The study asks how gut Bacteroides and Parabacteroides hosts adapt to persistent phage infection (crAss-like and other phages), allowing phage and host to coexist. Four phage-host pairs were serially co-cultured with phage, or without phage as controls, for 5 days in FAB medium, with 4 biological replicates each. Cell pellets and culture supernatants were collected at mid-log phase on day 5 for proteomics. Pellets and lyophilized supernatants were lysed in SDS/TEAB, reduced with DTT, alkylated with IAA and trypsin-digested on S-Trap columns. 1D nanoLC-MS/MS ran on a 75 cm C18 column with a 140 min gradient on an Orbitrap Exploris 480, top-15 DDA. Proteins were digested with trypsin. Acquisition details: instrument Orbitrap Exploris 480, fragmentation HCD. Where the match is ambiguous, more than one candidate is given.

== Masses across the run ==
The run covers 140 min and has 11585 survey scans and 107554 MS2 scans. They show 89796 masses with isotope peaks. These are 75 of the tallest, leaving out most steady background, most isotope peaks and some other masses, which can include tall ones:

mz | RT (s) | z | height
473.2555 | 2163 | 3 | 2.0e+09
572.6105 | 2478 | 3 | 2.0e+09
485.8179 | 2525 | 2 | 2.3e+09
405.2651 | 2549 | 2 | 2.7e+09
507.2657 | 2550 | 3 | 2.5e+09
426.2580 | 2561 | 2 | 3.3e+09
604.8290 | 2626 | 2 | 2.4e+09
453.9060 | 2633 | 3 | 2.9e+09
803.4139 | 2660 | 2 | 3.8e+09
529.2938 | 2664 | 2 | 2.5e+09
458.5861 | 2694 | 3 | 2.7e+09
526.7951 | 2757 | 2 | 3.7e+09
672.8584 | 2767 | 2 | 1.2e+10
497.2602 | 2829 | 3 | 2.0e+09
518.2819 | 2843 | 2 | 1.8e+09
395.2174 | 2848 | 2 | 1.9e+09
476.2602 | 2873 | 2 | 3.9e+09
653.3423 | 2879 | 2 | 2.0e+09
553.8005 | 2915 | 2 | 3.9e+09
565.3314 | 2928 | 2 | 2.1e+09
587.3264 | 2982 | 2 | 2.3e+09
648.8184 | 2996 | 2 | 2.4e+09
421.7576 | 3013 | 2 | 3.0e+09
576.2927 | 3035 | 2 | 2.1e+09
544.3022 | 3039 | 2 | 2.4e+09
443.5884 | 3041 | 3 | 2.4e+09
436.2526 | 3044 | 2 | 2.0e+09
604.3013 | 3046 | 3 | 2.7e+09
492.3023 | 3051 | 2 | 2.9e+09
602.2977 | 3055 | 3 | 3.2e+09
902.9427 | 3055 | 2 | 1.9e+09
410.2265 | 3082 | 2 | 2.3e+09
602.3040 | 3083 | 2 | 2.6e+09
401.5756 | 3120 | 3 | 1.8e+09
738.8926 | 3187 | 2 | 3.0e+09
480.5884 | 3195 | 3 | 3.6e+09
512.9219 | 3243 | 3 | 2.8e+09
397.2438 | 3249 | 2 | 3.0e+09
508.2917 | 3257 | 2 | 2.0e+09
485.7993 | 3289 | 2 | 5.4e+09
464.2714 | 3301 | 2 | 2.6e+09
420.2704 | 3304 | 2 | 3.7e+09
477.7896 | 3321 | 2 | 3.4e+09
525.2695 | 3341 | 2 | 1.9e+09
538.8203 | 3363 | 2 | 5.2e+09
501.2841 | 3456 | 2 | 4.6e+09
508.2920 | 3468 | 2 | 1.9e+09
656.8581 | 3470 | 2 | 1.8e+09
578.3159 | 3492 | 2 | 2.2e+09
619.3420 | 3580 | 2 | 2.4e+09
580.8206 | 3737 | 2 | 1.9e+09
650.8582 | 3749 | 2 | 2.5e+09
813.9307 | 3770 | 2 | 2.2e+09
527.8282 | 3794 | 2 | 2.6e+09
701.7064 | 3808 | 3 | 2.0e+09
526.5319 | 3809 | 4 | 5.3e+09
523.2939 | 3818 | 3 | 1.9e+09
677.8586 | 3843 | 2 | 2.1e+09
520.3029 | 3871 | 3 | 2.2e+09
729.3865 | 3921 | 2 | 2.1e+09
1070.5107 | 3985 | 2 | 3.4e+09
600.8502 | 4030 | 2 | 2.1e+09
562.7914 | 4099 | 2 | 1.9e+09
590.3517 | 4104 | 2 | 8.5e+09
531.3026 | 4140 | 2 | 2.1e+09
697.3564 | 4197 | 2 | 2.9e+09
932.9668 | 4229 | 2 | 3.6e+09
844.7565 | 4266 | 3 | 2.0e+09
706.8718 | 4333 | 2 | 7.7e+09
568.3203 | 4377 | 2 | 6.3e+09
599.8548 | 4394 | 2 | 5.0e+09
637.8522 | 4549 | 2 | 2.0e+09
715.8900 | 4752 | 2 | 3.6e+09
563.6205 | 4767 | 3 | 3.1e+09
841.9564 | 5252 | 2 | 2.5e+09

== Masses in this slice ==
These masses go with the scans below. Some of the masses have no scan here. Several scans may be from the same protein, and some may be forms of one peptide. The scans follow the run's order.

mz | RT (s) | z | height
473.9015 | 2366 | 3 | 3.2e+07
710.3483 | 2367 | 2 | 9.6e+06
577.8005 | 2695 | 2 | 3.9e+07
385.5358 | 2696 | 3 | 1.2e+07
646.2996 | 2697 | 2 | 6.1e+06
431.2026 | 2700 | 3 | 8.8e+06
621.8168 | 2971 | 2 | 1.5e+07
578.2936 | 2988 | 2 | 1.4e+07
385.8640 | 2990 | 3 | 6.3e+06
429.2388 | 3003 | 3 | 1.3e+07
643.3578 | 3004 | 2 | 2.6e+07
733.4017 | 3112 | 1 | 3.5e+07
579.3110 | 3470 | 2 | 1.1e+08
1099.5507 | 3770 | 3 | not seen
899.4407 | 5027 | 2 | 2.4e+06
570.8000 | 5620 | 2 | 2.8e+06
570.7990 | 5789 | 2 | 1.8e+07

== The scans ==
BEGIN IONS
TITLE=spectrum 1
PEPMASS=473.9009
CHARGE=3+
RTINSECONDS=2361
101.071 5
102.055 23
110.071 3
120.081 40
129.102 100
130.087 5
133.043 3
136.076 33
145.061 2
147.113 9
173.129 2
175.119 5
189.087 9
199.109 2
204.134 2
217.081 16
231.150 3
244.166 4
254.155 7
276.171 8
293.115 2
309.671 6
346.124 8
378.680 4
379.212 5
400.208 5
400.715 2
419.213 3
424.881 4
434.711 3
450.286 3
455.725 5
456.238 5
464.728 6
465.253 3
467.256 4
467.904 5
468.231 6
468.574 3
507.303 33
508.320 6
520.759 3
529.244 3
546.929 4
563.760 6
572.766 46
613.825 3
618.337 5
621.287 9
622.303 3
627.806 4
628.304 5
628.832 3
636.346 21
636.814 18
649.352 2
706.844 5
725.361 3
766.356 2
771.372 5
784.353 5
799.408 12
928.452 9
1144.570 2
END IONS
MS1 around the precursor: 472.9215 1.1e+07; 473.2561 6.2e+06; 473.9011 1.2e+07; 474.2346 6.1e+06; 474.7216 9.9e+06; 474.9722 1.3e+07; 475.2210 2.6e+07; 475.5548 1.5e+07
Annotation: 129.102: y1-H2O | 572.766: y9²⁺ | 120.081: imm. F | 136.076: imm. Y | 507.303: y4 | 102.055: imm. E | 636.346: y5 | 636.814: y10²⁺ | 217.081: SE internal | 799.408: y6 | 147.113: y1 | 928.452: y7 | 621.287: b5 | 189.087: SE-CO internal | 346.124: SEE internal | 276.171: b2 | 254.155: y4²⁺ | 309.671: y5-H2O²⁺ | 464.728: y7²⁺ | 563.760: y9-H2O²⁺ | 784.353: b6 | 400.208: y6²⁺ | 628.304: y10-NH3²⁺ | 130.087: y1-NH3 | 618.337: y5-H2O | 455.725: y7-H2O²⁺ | 627.806: y10-H2O²⁺ | 424.881: y10³⁺ | 450.286: y3 | 293.115: EY internal
Rank 1: FKSEEYEGFRK [99%]

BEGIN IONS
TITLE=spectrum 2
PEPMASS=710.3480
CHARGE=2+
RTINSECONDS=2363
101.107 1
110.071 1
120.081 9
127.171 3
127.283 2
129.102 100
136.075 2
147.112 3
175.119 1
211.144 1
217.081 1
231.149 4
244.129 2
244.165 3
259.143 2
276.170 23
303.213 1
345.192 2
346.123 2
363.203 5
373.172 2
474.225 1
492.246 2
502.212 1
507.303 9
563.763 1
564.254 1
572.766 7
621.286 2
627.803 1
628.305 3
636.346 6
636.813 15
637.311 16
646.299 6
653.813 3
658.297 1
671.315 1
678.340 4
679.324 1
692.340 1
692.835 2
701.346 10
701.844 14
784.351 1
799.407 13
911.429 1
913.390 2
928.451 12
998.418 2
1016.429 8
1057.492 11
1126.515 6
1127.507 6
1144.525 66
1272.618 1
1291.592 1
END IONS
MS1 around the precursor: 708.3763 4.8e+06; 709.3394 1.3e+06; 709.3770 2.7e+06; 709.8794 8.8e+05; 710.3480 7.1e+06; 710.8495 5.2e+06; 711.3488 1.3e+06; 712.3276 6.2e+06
Same neutral mass as scan 1, in a different charge state and at about the same time. The peaks in common include scan 1's b6, y1, y4, y5, y6, y7, y9²⁺ and y10²⁺.
Annotation: 129.102: y1-H2O | 1144.525: y9 | 276.170: b2 | 637.311: y10²⁺ iso1 | 636.813: y10²⁺ | 701.844: prec-H2O²⁺ iso1 | 799.407: y6 | 928.451: y7 | 1057.492: y8 | 701.346: prec-H2O²⁺ | 120.081: imm. F | 507.303: y4 | 572.766: y9²⁺ | 636.346: y5 | 1127.507: y9-NH3 | 1126.515: y9-H2O | 363.203: b3 | 147.112: y1 | 628.305: y10-NH3²⁺ | 259.143: b2-NH3 | 621.286: b5 | 492.246: b4 | 346.123: SEE internal | 913.390: b7 | 136.075: imm. Y | 345.192: b3-H2O | 303.213: y2 | 627.803: y10-H2O²⁺ | 563.763: y9-H2O²⁺ | 217.081: SE internal | 911.429: y7-NH3 | 1272.618: y10 | 101.107: imm. K | 564.254: y9-NH3²⁺ | 784.351: b6
Rank 1: FKSEEYEGFRK [99%]

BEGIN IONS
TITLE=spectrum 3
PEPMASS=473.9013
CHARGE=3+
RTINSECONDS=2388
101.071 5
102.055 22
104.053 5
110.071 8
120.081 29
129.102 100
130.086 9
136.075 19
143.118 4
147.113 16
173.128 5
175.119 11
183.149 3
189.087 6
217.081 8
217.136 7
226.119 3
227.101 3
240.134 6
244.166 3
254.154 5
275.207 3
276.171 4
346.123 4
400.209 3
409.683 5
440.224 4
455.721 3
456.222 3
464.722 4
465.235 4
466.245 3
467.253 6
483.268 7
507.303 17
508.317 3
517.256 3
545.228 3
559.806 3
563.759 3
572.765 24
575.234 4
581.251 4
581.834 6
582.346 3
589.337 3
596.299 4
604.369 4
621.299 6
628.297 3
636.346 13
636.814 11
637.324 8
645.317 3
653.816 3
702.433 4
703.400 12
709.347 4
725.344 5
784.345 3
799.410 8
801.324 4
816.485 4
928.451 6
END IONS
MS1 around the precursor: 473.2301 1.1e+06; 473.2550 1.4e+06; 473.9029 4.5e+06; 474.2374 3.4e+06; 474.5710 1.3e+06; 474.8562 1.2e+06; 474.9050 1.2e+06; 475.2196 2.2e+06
The same neutral mass as scan 2, in a different charge state and at about the same time. The peaks in common include scan 2's b6, y1, y4, y5, y6, y7, y9²⁺ and y10²⁺.
Annotation: 129.102: y1-H2O | 120.081: imm. F | 572.765: y9²⁺ | 102.055: imm. E | 136.075: imm. Y | 507.303: y4 | 147.113: y1 | 636.346: y5 | 636.814: y10²⁺ | 130.086: y1-NH3 | 799.410: y6 | 928.451: y7 | 254.154: y4²⁺ | 276.171: b2 | 346.123: SEE internal | 456.222: y7-NH3²⁺ | 784.345: b6 | 400.209: y6²⁺ | 628.297: b10-H2O²⁺ | 455.721: y7-H2O²⁺ | 563.759: y9-H2O²⁺
Rank 1: FKSEEYEGFRK [99%]

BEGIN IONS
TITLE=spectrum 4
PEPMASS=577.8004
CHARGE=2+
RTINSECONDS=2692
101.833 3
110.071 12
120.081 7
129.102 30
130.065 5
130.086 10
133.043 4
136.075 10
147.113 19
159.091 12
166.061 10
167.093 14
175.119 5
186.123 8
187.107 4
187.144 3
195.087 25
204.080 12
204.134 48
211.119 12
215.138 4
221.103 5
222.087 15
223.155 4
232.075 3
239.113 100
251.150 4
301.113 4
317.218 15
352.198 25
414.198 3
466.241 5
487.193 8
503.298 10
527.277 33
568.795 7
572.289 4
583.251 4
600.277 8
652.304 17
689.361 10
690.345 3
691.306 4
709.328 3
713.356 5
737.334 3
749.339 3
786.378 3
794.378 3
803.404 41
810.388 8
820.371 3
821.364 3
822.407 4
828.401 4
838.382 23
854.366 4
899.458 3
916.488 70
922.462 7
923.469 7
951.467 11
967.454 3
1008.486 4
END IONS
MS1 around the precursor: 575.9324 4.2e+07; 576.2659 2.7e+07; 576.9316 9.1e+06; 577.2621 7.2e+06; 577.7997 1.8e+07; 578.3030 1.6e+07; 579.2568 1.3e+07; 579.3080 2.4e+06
Annotation: 239.113: b2 | 916.488: y8 | 204.134: y2 | 803.404: y7 | 527.277: y9²⁺ | 129.102: y1-H2O | 352.198: b3 | 838.382: b7 | 147.113: y1 | 652.304: b6 | 317.218: y3 | 110.071: imm. H | 159.091: imm. W | 211.119: a2 | 951.467: b8 | 503.298: y4 | 689.361: y6 | 130.086: y1-NH3 | 186.123: y2-H2O | 810.388: a7 | 487.193: NGEW internal | 568.795: prec-H2O²⁺ | 923.469: a8 | 466.241: b4 | 221.103: b2-H2O | 187.107: y2-NH3 | 301.113: NGE internal | 1008.486: b9 | 223.155: HI-CO internal | 251.150: HI internal | 820.371: b7-H2O | 786.378: y7-NH3 | 821.364: b7-NH3 | 899.458: y8-NH3 | 414.198: INGE internal
Rank 1: THINGEWIGK [99%]

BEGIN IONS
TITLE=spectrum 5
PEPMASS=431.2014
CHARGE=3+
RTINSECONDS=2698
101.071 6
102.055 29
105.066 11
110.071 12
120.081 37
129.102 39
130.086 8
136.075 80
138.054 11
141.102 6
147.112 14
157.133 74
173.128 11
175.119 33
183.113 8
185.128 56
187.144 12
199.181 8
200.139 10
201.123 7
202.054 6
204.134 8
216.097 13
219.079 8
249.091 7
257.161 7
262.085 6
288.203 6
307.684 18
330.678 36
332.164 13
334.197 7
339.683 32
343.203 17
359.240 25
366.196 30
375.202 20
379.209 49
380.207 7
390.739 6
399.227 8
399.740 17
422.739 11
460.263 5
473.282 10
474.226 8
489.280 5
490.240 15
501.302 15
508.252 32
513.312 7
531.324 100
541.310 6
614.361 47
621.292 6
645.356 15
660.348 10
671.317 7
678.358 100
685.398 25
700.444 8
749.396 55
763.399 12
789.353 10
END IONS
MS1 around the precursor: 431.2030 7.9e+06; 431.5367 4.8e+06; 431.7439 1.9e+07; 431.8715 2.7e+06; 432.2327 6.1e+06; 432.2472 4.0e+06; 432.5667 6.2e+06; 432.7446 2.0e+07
Against scan 1, the neutral mass is about 128.10 Da lighter. The peaks in common include scan 1's b5. Shifted by that mass: that scan's y4 to 379.209 (y3 here), y5 to 508.252 (y4 here), y6 to 671.317 (y5 here).
Annotation: 136.075: imm. Y | 379.209: y3 | 120.081: imm. F | 175.119: y1 | 508.252: y4 | 102.055: imm. E | 490.240: y4-H2O | 474.226: b4-H2O | 671.317: y5 | 621.292: b5
Rank 1: FKSEEYEGFR [90%]

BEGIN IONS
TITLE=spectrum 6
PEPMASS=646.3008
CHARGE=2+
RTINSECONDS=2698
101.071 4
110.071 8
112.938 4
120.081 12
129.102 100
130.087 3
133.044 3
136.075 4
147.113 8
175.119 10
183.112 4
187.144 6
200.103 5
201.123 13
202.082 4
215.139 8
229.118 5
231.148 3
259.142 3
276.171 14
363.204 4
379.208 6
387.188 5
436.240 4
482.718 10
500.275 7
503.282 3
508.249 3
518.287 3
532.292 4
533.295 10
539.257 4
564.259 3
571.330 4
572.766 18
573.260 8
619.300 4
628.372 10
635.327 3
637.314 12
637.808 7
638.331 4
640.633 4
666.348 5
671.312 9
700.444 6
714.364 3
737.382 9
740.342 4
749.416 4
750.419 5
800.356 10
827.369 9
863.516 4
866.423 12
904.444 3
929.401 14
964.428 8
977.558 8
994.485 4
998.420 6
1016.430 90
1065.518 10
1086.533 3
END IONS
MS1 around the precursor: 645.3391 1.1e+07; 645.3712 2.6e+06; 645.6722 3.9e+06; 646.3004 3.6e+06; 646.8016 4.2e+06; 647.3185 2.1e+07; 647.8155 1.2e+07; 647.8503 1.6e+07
Same neutral mass as scan 5, at another charge and at about the same time. Shared peaks include scan 5's y1, y3, y4 and y5.
Annotation: 1016.430: y8 | 572.766: y9²⁺ | 276.171: b2 | 929.401: y7 | 120.081: imm. F | 800.356: y6 | 175.119: y1 | 671.312: y5 | 379.208: y3 | 998.420: y8-H2O | 136.075: imm. Y | 363.204: b3 | 508.249: y4 | 259.142: b2-NH3 | 564.259: y9-NH3²⁺
Rank 1: FKSEEYEGFR [99%]

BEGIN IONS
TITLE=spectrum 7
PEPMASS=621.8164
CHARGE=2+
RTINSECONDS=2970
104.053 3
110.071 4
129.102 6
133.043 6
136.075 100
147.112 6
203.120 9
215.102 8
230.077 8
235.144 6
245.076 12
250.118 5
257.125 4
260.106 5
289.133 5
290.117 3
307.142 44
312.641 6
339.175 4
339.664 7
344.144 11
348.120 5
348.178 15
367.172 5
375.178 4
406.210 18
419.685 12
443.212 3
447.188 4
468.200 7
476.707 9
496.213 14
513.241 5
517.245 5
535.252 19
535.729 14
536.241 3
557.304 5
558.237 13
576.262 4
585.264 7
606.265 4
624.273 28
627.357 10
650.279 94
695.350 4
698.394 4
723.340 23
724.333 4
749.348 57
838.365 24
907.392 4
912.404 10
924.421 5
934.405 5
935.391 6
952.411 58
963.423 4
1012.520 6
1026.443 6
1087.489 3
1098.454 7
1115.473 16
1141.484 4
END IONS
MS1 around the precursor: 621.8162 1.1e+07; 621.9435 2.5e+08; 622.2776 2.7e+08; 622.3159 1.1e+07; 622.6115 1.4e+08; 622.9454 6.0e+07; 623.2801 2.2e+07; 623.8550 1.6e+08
Annotation: 627.357: y6 | 203.120: a2 | 1012.520: y10 | 698.394: y7 | 104.053: imm. M
Rank 1: MVDAQAPGLANR [50%]
Likely co-fragmented peptide: TGAHEQVDNYVDEVC[Carbamidomethyl]K (3+, m/z 621.94): 147.112: y1 | 307.142: y2 | 367.172: b4 | 406.210: y3 | 496.213: b5 | 535.252: y4 | 624.273: b6 | 650.279: y5 | 723.340: b7 | 749.348: y6 | 838.365: b8 | 952.411: b9 | 1115.473: b10 | 1141.484: y9

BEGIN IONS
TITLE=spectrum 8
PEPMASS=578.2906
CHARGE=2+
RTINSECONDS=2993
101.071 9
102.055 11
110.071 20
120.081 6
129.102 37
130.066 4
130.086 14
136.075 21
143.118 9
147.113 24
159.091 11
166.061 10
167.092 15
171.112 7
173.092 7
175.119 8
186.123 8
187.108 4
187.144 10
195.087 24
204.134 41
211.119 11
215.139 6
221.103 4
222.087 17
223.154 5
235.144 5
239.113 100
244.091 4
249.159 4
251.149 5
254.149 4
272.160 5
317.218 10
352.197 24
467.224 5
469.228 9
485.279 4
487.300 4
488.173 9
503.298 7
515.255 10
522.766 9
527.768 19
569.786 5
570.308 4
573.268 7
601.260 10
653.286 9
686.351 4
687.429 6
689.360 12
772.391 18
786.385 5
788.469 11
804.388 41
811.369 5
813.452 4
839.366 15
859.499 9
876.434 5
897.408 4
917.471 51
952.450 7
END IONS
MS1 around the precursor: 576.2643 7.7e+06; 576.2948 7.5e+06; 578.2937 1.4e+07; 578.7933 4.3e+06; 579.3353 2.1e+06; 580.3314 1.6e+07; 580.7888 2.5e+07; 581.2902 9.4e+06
Compared with scan 4, this peptide measures about 0.98 Da heavier. Shared peaks include scan 4's b2, b3, y1, y2, y3, y4 and y6. Moved by the same mass: that scan's b4 to 467.224, b6 to 653.286, b7 to 839.366, b8 to 952.450, y7 to 804.388.
Annotation: 239.113: b2 | 917.471: y8 | 204.134: y2 | 804.388: y7 | 129.102: y1-H2O | 147.113: y1 | 352.197: b3 | 110.071: imm. H | 527.768: y9²⁺ | 839.366: b7 | 130.086: y1-NH3 | 689.360: y6 | 159.091: imm. W | 211.119: a2 | 102.055: imm. E | 317.218: y3 | 143.118: IG-CO internal | 653.286: b6 | 488.173: N[Deamidated]GEW internal | 186.123: y2-H2O | 952.450: b8 | 503.298: y4 | 171.112: IG internal | 467.224: b4 | 811.369: a7 | 223.154: HI-CO internal | 251.149: HI internal | 221.103: b2-H2O | 187.108: y2-NH3
Rank 1: THIN[Deamidated]GEWIGK [99%]

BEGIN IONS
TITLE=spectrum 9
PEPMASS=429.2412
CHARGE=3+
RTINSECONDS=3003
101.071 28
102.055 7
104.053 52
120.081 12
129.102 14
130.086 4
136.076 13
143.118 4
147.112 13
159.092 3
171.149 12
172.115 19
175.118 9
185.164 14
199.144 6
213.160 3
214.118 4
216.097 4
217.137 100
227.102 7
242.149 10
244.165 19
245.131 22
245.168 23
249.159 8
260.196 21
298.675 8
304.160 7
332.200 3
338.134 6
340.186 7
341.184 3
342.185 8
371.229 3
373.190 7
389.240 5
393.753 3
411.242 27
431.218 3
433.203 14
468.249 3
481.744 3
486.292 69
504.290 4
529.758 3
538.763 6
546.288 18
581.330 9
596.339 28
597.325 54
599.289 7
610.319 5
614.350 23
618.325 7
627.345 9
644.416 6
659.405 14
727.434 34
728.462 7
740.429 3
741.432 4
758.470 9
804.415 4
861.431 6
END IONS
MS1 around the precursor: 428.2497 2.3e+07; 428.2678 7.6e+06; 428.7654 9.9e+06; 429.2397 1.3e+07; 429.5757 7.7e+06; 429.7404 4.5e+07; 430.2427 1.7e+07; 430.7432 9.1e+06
Annotation: 101.071: imm. Q | 546.288: y4 | 433.203: y3 | 120.081: b2-H2O²⁺ | 175.118: y1 | 627.345: b5 | 102.055: imm. E | 304.160: y2 | 610.319: b5-NH3 | 740.429: b6
Rank 1: KQLQELIEER [90%]
Likely co-fragmented peptide: MLQPELK (2+, m/z 429.74): 147.112: y1 | 245.131: b2 | 260.196: y2 | 373.190: b3 | 389.240: y3 | 486.292: y4 | 599.289: b5 | 614.350: y5 | 727.434: y6

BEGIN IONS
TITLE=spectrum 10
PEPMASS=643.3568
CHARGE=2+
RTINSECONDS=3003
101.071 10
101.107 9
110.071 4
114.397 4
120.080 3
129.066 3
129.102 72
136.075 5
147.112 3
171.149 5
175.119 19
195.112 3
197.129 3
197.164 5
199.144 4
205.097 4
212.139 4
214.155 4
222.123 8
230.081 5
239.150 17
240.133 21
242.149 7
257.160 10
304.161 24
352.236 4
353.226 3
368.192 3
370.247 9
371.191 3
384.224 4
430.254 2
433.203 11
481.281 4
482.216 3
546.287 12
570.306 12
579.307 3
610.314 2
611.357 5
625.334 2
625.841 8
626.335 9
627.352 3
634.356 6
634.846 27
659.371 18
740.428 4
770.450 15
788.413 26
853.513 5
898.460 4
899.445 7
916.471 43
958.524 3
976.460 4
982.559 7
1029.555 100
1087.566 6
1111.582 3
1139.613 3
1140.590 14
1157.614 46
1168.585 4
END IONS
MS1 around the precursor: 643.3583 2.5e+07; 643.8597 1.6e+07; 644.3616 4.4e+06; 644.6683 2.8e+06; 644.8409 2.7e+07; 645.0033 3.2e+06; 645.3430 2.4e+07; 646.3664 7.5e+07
The same neutral mass as scan 9, at another charge and at about the same time. Shared peaks include scan 9's b6, y1, y2, y3 and y4.
Annotation: 1029.555: y8 | 1157.614: y9 | 916.471: y7 | 634.846: prec-NH3²⁺ | 788.413: y6 | 304.161: y2 | 240.133: b2-NH3 | 175.119: y1 | 659.371: y5 | 239.150: b2-H2O | 1140.590: y9-NH3 | 546.287: y4 | 570.306: y9-H2O²⁺ | 433.203: y3 | 101.071: imm. Q | 257.160: b2 | 101.107: a1 | 370.247: b3 | 982.559: b8 | 899.445: y7-NH3 | 242.149: QL internal | 634.356: prec-H2O²⁺ | 853.513: b7 | 214.155: QL-CO internal | 352.236: b3-H2O | 740.428: b6 | 898.460: y7-H2O | 481.281: b4-NH3 | 1139.613: y9-H2O | 579.307: y9²⁺ | 371.191: LQE internal | 610.314: b5-NH3
Rank 1: KQLQELIEER [99%]

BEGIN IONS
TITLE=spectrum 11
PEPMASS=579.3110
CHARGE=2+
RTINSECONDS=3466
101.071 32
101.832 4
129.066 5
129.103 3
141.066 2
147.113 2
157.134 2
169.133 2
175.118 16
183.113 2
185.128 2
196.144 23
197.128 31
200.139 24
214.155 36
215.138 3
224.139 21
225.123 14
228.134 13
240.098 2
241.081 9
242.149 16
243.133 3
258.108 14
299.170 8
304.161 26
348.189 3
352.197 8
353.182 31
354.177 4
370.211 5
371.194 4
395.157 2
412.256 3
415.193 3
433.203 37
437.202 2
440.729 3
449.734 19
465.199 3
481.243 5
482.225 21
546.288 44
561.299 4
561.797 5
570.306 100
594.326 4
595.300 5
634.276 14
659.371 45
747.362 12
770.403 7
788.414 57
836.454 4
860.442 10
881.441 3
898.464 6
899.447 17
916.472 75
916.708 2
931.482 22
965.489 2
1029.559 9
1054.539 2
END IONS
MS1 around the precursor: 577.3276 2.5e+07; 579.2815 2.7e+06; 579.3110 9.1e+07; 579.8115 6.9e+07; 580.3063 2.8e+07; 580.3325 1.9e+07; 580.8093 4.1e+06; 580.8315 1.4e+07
Relative to scan 10, the neutral mass is about 128.09 Da lighter. Shared peaks include scan 10's y1, y2, y3, y4, y5, y6, y7 and y8. Moved by the same mass: scan 10's b3 to 242.149 (b2 here).
Annotation: 570.306: prec-H2O²⁺ | 916.472: y7 | 788.414: y6 | 659.371: y5 | 546.288: y4 | 433.203: y3 | 214.155: a2 | 101.071: a1 | 353.182: b3-NH3 | 304.161: y2 | 224.139: b2-H2O | 482.225: b4-NH3 | 449.734: y7-H2O²⁺ | 899.447: y7-NH3 | 242.149: b2 | 175.118: y1 | 225.123: b2-NH3 | 258.108: QE internal | 1029.559: y8 | 352.197: b3-H2O | 770.403: y6-H2O | 898.464: y7-H2O | 370.211: b3 | 481.243: b4-H2O | 371.194: LQE internal | 836.454: b7-H2O | 594.326: b5-H2O | 215.138: EL-CO internal | 415.193: y3-H2O | 243.133: EL internal | 240.098: QE-H2O internal | 965.489: b8-H2O
Rank 1: QLQELIEER [99%]
Likely co-fragmented peptide: NIALLGNDGSGK (2+, m/z 579.81): 147.113: y1 | 228.134: b2 | 299.170: b3 | 348.189: y4 | 412.256: b4 | 634.276: y7 | 747.362: y8 | 860.442: y9 | 931.482: y10

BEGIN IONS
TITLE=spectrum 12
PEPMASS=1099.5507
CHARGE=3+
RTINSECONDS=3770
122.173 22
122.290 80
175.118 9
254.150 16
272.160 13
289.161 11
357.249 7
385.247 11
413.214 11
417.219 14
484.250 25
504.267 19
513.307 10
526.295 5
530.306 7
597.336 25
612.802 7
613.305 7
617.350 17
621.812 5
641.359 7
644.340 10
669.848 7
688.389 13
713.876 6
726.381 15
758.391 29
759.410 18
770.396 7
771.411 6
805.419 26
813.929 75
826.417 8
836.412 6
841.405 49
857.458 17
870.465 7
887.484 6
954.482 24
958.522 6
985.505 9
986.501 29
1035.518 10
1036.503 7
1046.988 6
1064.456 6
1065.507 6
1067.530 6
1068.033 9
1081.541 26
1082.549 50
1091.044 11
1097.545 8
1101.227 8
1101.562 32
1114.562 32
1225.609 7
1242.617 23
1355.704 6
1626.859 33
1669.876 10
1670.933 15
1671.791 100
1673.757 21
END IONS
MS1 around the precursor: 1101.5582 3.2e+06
Annotation: no assignments
Rank 1: unidentified

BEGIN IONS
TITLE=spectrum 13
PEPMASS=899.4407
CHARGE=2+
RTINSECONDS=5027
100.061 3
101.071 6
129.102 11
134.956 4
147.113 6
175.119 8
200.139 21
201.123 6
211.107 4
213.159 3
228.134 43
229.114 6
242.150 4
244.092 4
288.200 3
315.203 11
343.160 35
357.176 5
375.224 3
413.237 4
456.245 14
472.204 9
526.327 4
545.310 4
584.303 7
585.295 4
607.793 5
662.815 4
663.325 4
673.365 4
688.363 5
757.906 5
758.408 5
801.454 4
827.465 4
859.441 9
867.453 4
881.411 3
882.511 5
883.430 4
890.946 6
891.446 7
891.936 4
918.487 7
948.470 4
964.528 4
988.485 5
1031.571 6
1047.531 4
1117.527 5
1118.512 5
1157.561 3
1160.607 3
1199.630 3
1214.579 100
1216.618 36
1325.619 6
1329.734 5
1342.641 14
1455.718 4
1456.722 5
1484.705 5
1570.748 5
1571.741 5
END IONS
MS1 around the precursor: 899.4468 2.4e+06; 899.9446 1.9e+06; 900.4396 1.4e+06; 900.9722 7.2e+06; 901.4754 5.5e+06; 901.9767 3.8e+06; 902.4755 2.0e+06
Annotation: 1214.579: y9 | 228.134: b2 | 343.160: b3 | 200.139: a2 | 456.245: b4 | 1342.641: y10 | 859.441: y6 | 175.119: y1 | 584.303: b5 | 1325.619: y10-NH3 | 101.071: imm. Q | 1571.741: y12 iso1 | 607.793: y9²⁺ | 357.176: DLQ internal | 1456.722: y11 iso1 | 1117.527: y8 | 988.485: y7 | 1570.748: y12 | 673.365: y5 | 1455.718: y11 | 662.815: y10-H2O²⁺ | 211.107: b2-NH3 | 242.150: LQ internal | 288.200: y2
Rank 1: NLDLQPEEWQQEIR [99%]

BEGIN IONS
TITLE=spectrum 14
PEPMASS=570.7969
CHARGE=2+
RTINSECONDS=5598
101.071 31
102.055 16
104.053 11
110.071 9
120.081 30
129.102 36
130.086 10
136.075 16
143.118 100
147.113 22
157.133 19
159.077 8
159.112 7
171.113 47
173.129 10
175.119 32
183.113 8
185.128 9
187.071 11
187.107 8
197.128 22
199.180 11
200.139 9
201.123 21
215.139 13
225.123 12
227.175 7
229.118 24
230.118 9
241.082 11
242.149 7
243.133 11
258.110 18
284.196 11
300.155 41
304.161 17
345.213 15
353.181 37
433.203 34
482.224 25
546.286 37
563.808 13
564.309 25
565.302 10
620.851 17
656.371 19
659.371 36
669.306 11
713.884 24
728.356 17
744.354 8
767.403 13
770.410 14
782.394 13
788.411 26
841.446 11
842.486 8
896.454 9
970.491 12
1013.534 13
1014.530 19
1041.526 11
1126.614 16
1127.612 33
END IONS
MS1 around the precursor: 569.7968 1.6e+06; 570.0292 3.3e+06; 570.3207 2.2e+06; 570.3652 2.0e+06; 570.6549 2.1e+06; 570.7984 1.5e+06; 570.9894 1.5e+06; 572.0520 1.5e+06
Relative to scan 11, this peptide measures about 17.03 Da lighter. Shared peaks include that scan's b2, y1, y2, y3, y4, y5 and y6. Moved by the same mass: scan 11's b3 to 353.181.
Annotation: 353.181: b3 | 546.286: y4 | 659.371: y5 | 433.203: y3 | 175.119: y1 | 101.071: a1 | 788.411: y6 | 482.224: b4 | 304.161: y2 | 102.055: imm. E | 225.123: b2-NH3 | 242.149: b2
Rank 1: QLQ[Ammonia-loss]ELIEER [80%] or Q[Ammonia-loss]LQELIEER [10%]
The doubt is over which residue is modified.
Likely co-fragmented peptide: VAELYAAFEK (2+, m/z 570.80): 147.113: y1 | 171.113: b2 | 300.155: b3 | 728.356: y6 | 841.446: y7 | 970.491: y8 | 1041.526: y9

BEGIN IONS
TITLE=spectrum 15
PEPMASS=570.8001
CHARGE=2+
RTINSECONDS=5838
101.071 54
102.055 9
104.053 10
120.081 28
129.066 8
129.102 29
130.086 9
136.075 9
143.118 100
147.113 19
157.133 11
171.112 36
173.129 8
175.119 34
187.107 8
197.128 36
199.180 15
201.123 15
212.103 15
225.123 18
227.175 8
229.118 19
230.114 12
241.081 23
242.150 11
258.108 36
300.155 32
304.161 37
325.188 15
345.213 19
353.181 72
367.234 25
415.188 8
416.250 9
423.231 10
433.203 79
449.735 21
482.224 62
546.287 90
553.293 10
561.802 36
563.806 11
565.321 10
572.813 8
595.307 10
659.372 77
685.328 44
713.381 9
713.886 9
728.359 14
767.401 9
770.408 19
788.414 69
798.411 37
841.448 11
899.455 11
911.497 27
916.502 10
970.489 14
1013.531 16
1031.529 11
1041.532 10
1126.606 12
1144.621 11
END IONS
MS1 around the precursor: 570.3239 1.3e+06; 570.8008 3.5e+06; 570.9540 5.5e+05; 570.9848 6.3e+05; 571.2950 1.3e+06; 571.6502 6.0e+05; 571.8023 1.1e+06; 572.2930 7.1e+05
Compared with scan 11, this peptide measures about 17.02 Da lighter. Recurring here: scan 11's b2, y1, y2, y3, y4, y5 and y6. Shifted by that mass: that scan's b3 to 353.181.
Annotation: 546.287: y4 | 433.203: y3 | 659.372: y5 | 353.181: b3 | 788.414: y6 | 482.224: b4 | 101.071: a1 | 304.161: y2 | 175.119: y1 | 241.081: Q[Ammonia-loss]E internal | 770.408: y6-H2O | 225.123: b2-NH3 | 199.180: LI-CO internal | 325.188: a3 | 242.150: b2 | 595.307: b5 | 102.055: imm. E | 227.175: LI internal | 415.188: y3-H2O
Rank 1: QLQ[Ammonia-loss]ELIEER [80%] or Q[Ammonia-loss]LQELIEER [10%]
The doubt is over which residue is modified.

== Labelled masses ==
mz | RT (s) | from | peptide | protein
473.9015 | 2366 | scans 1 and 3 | FKSEEYEGFRK | atpA
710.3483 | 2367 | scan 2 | FKSEEYEGFRK | atpA
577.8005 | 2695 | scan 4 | THINGEWIGK | atpA
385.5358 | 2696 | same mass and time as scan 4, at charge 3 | THINGEWIGK | atpA
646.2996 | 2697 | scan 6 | FKSEEYEGFR | atpA
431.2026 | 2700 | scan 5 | FKSEEYEGFR | atpA
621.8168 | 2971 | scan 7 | MVDAQAPGLANR (uncertain) | SWIM zinc finger family protein (A0AAQ0LPI4), if the peptide is right
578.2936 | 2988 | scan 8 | THIN[Deamidated]GEWIGK | atpA
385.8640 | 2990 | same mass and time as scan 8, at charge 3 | THIN[Deamidated]GEWIGK | atpA
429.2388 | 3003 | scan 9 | KQLQELIEER | atpA
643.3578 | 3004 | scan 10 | KQLQELIEER | atpA
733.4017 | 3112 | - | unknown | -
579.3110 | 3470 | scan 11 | QLQELIEER | atpA
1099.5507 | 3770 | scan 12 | unknown | -
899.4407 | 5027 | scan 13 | NLDLQPEEWQQEIR | SWIM zinc finger family protein (A0AAQ0LPI4)
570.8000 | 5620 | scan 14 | QLQ[Ammonia-loss]ELIEER (site uncertain) | atpA
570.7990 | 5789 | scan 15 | QLQ[Ammonia-loss]ELIEER (site uncertain) | atpA

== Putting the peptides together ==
- Scans 1, 2, 3, 4, 5, 6, 8, 9, 10, 11, 14 and 15: 5 peptides of V-type ATP synthase alpha chain (atpA, A0A414ZWA2, Bacteroides intestinalis). These scans cover residues 450-459 and 563-582 of its 584 residues.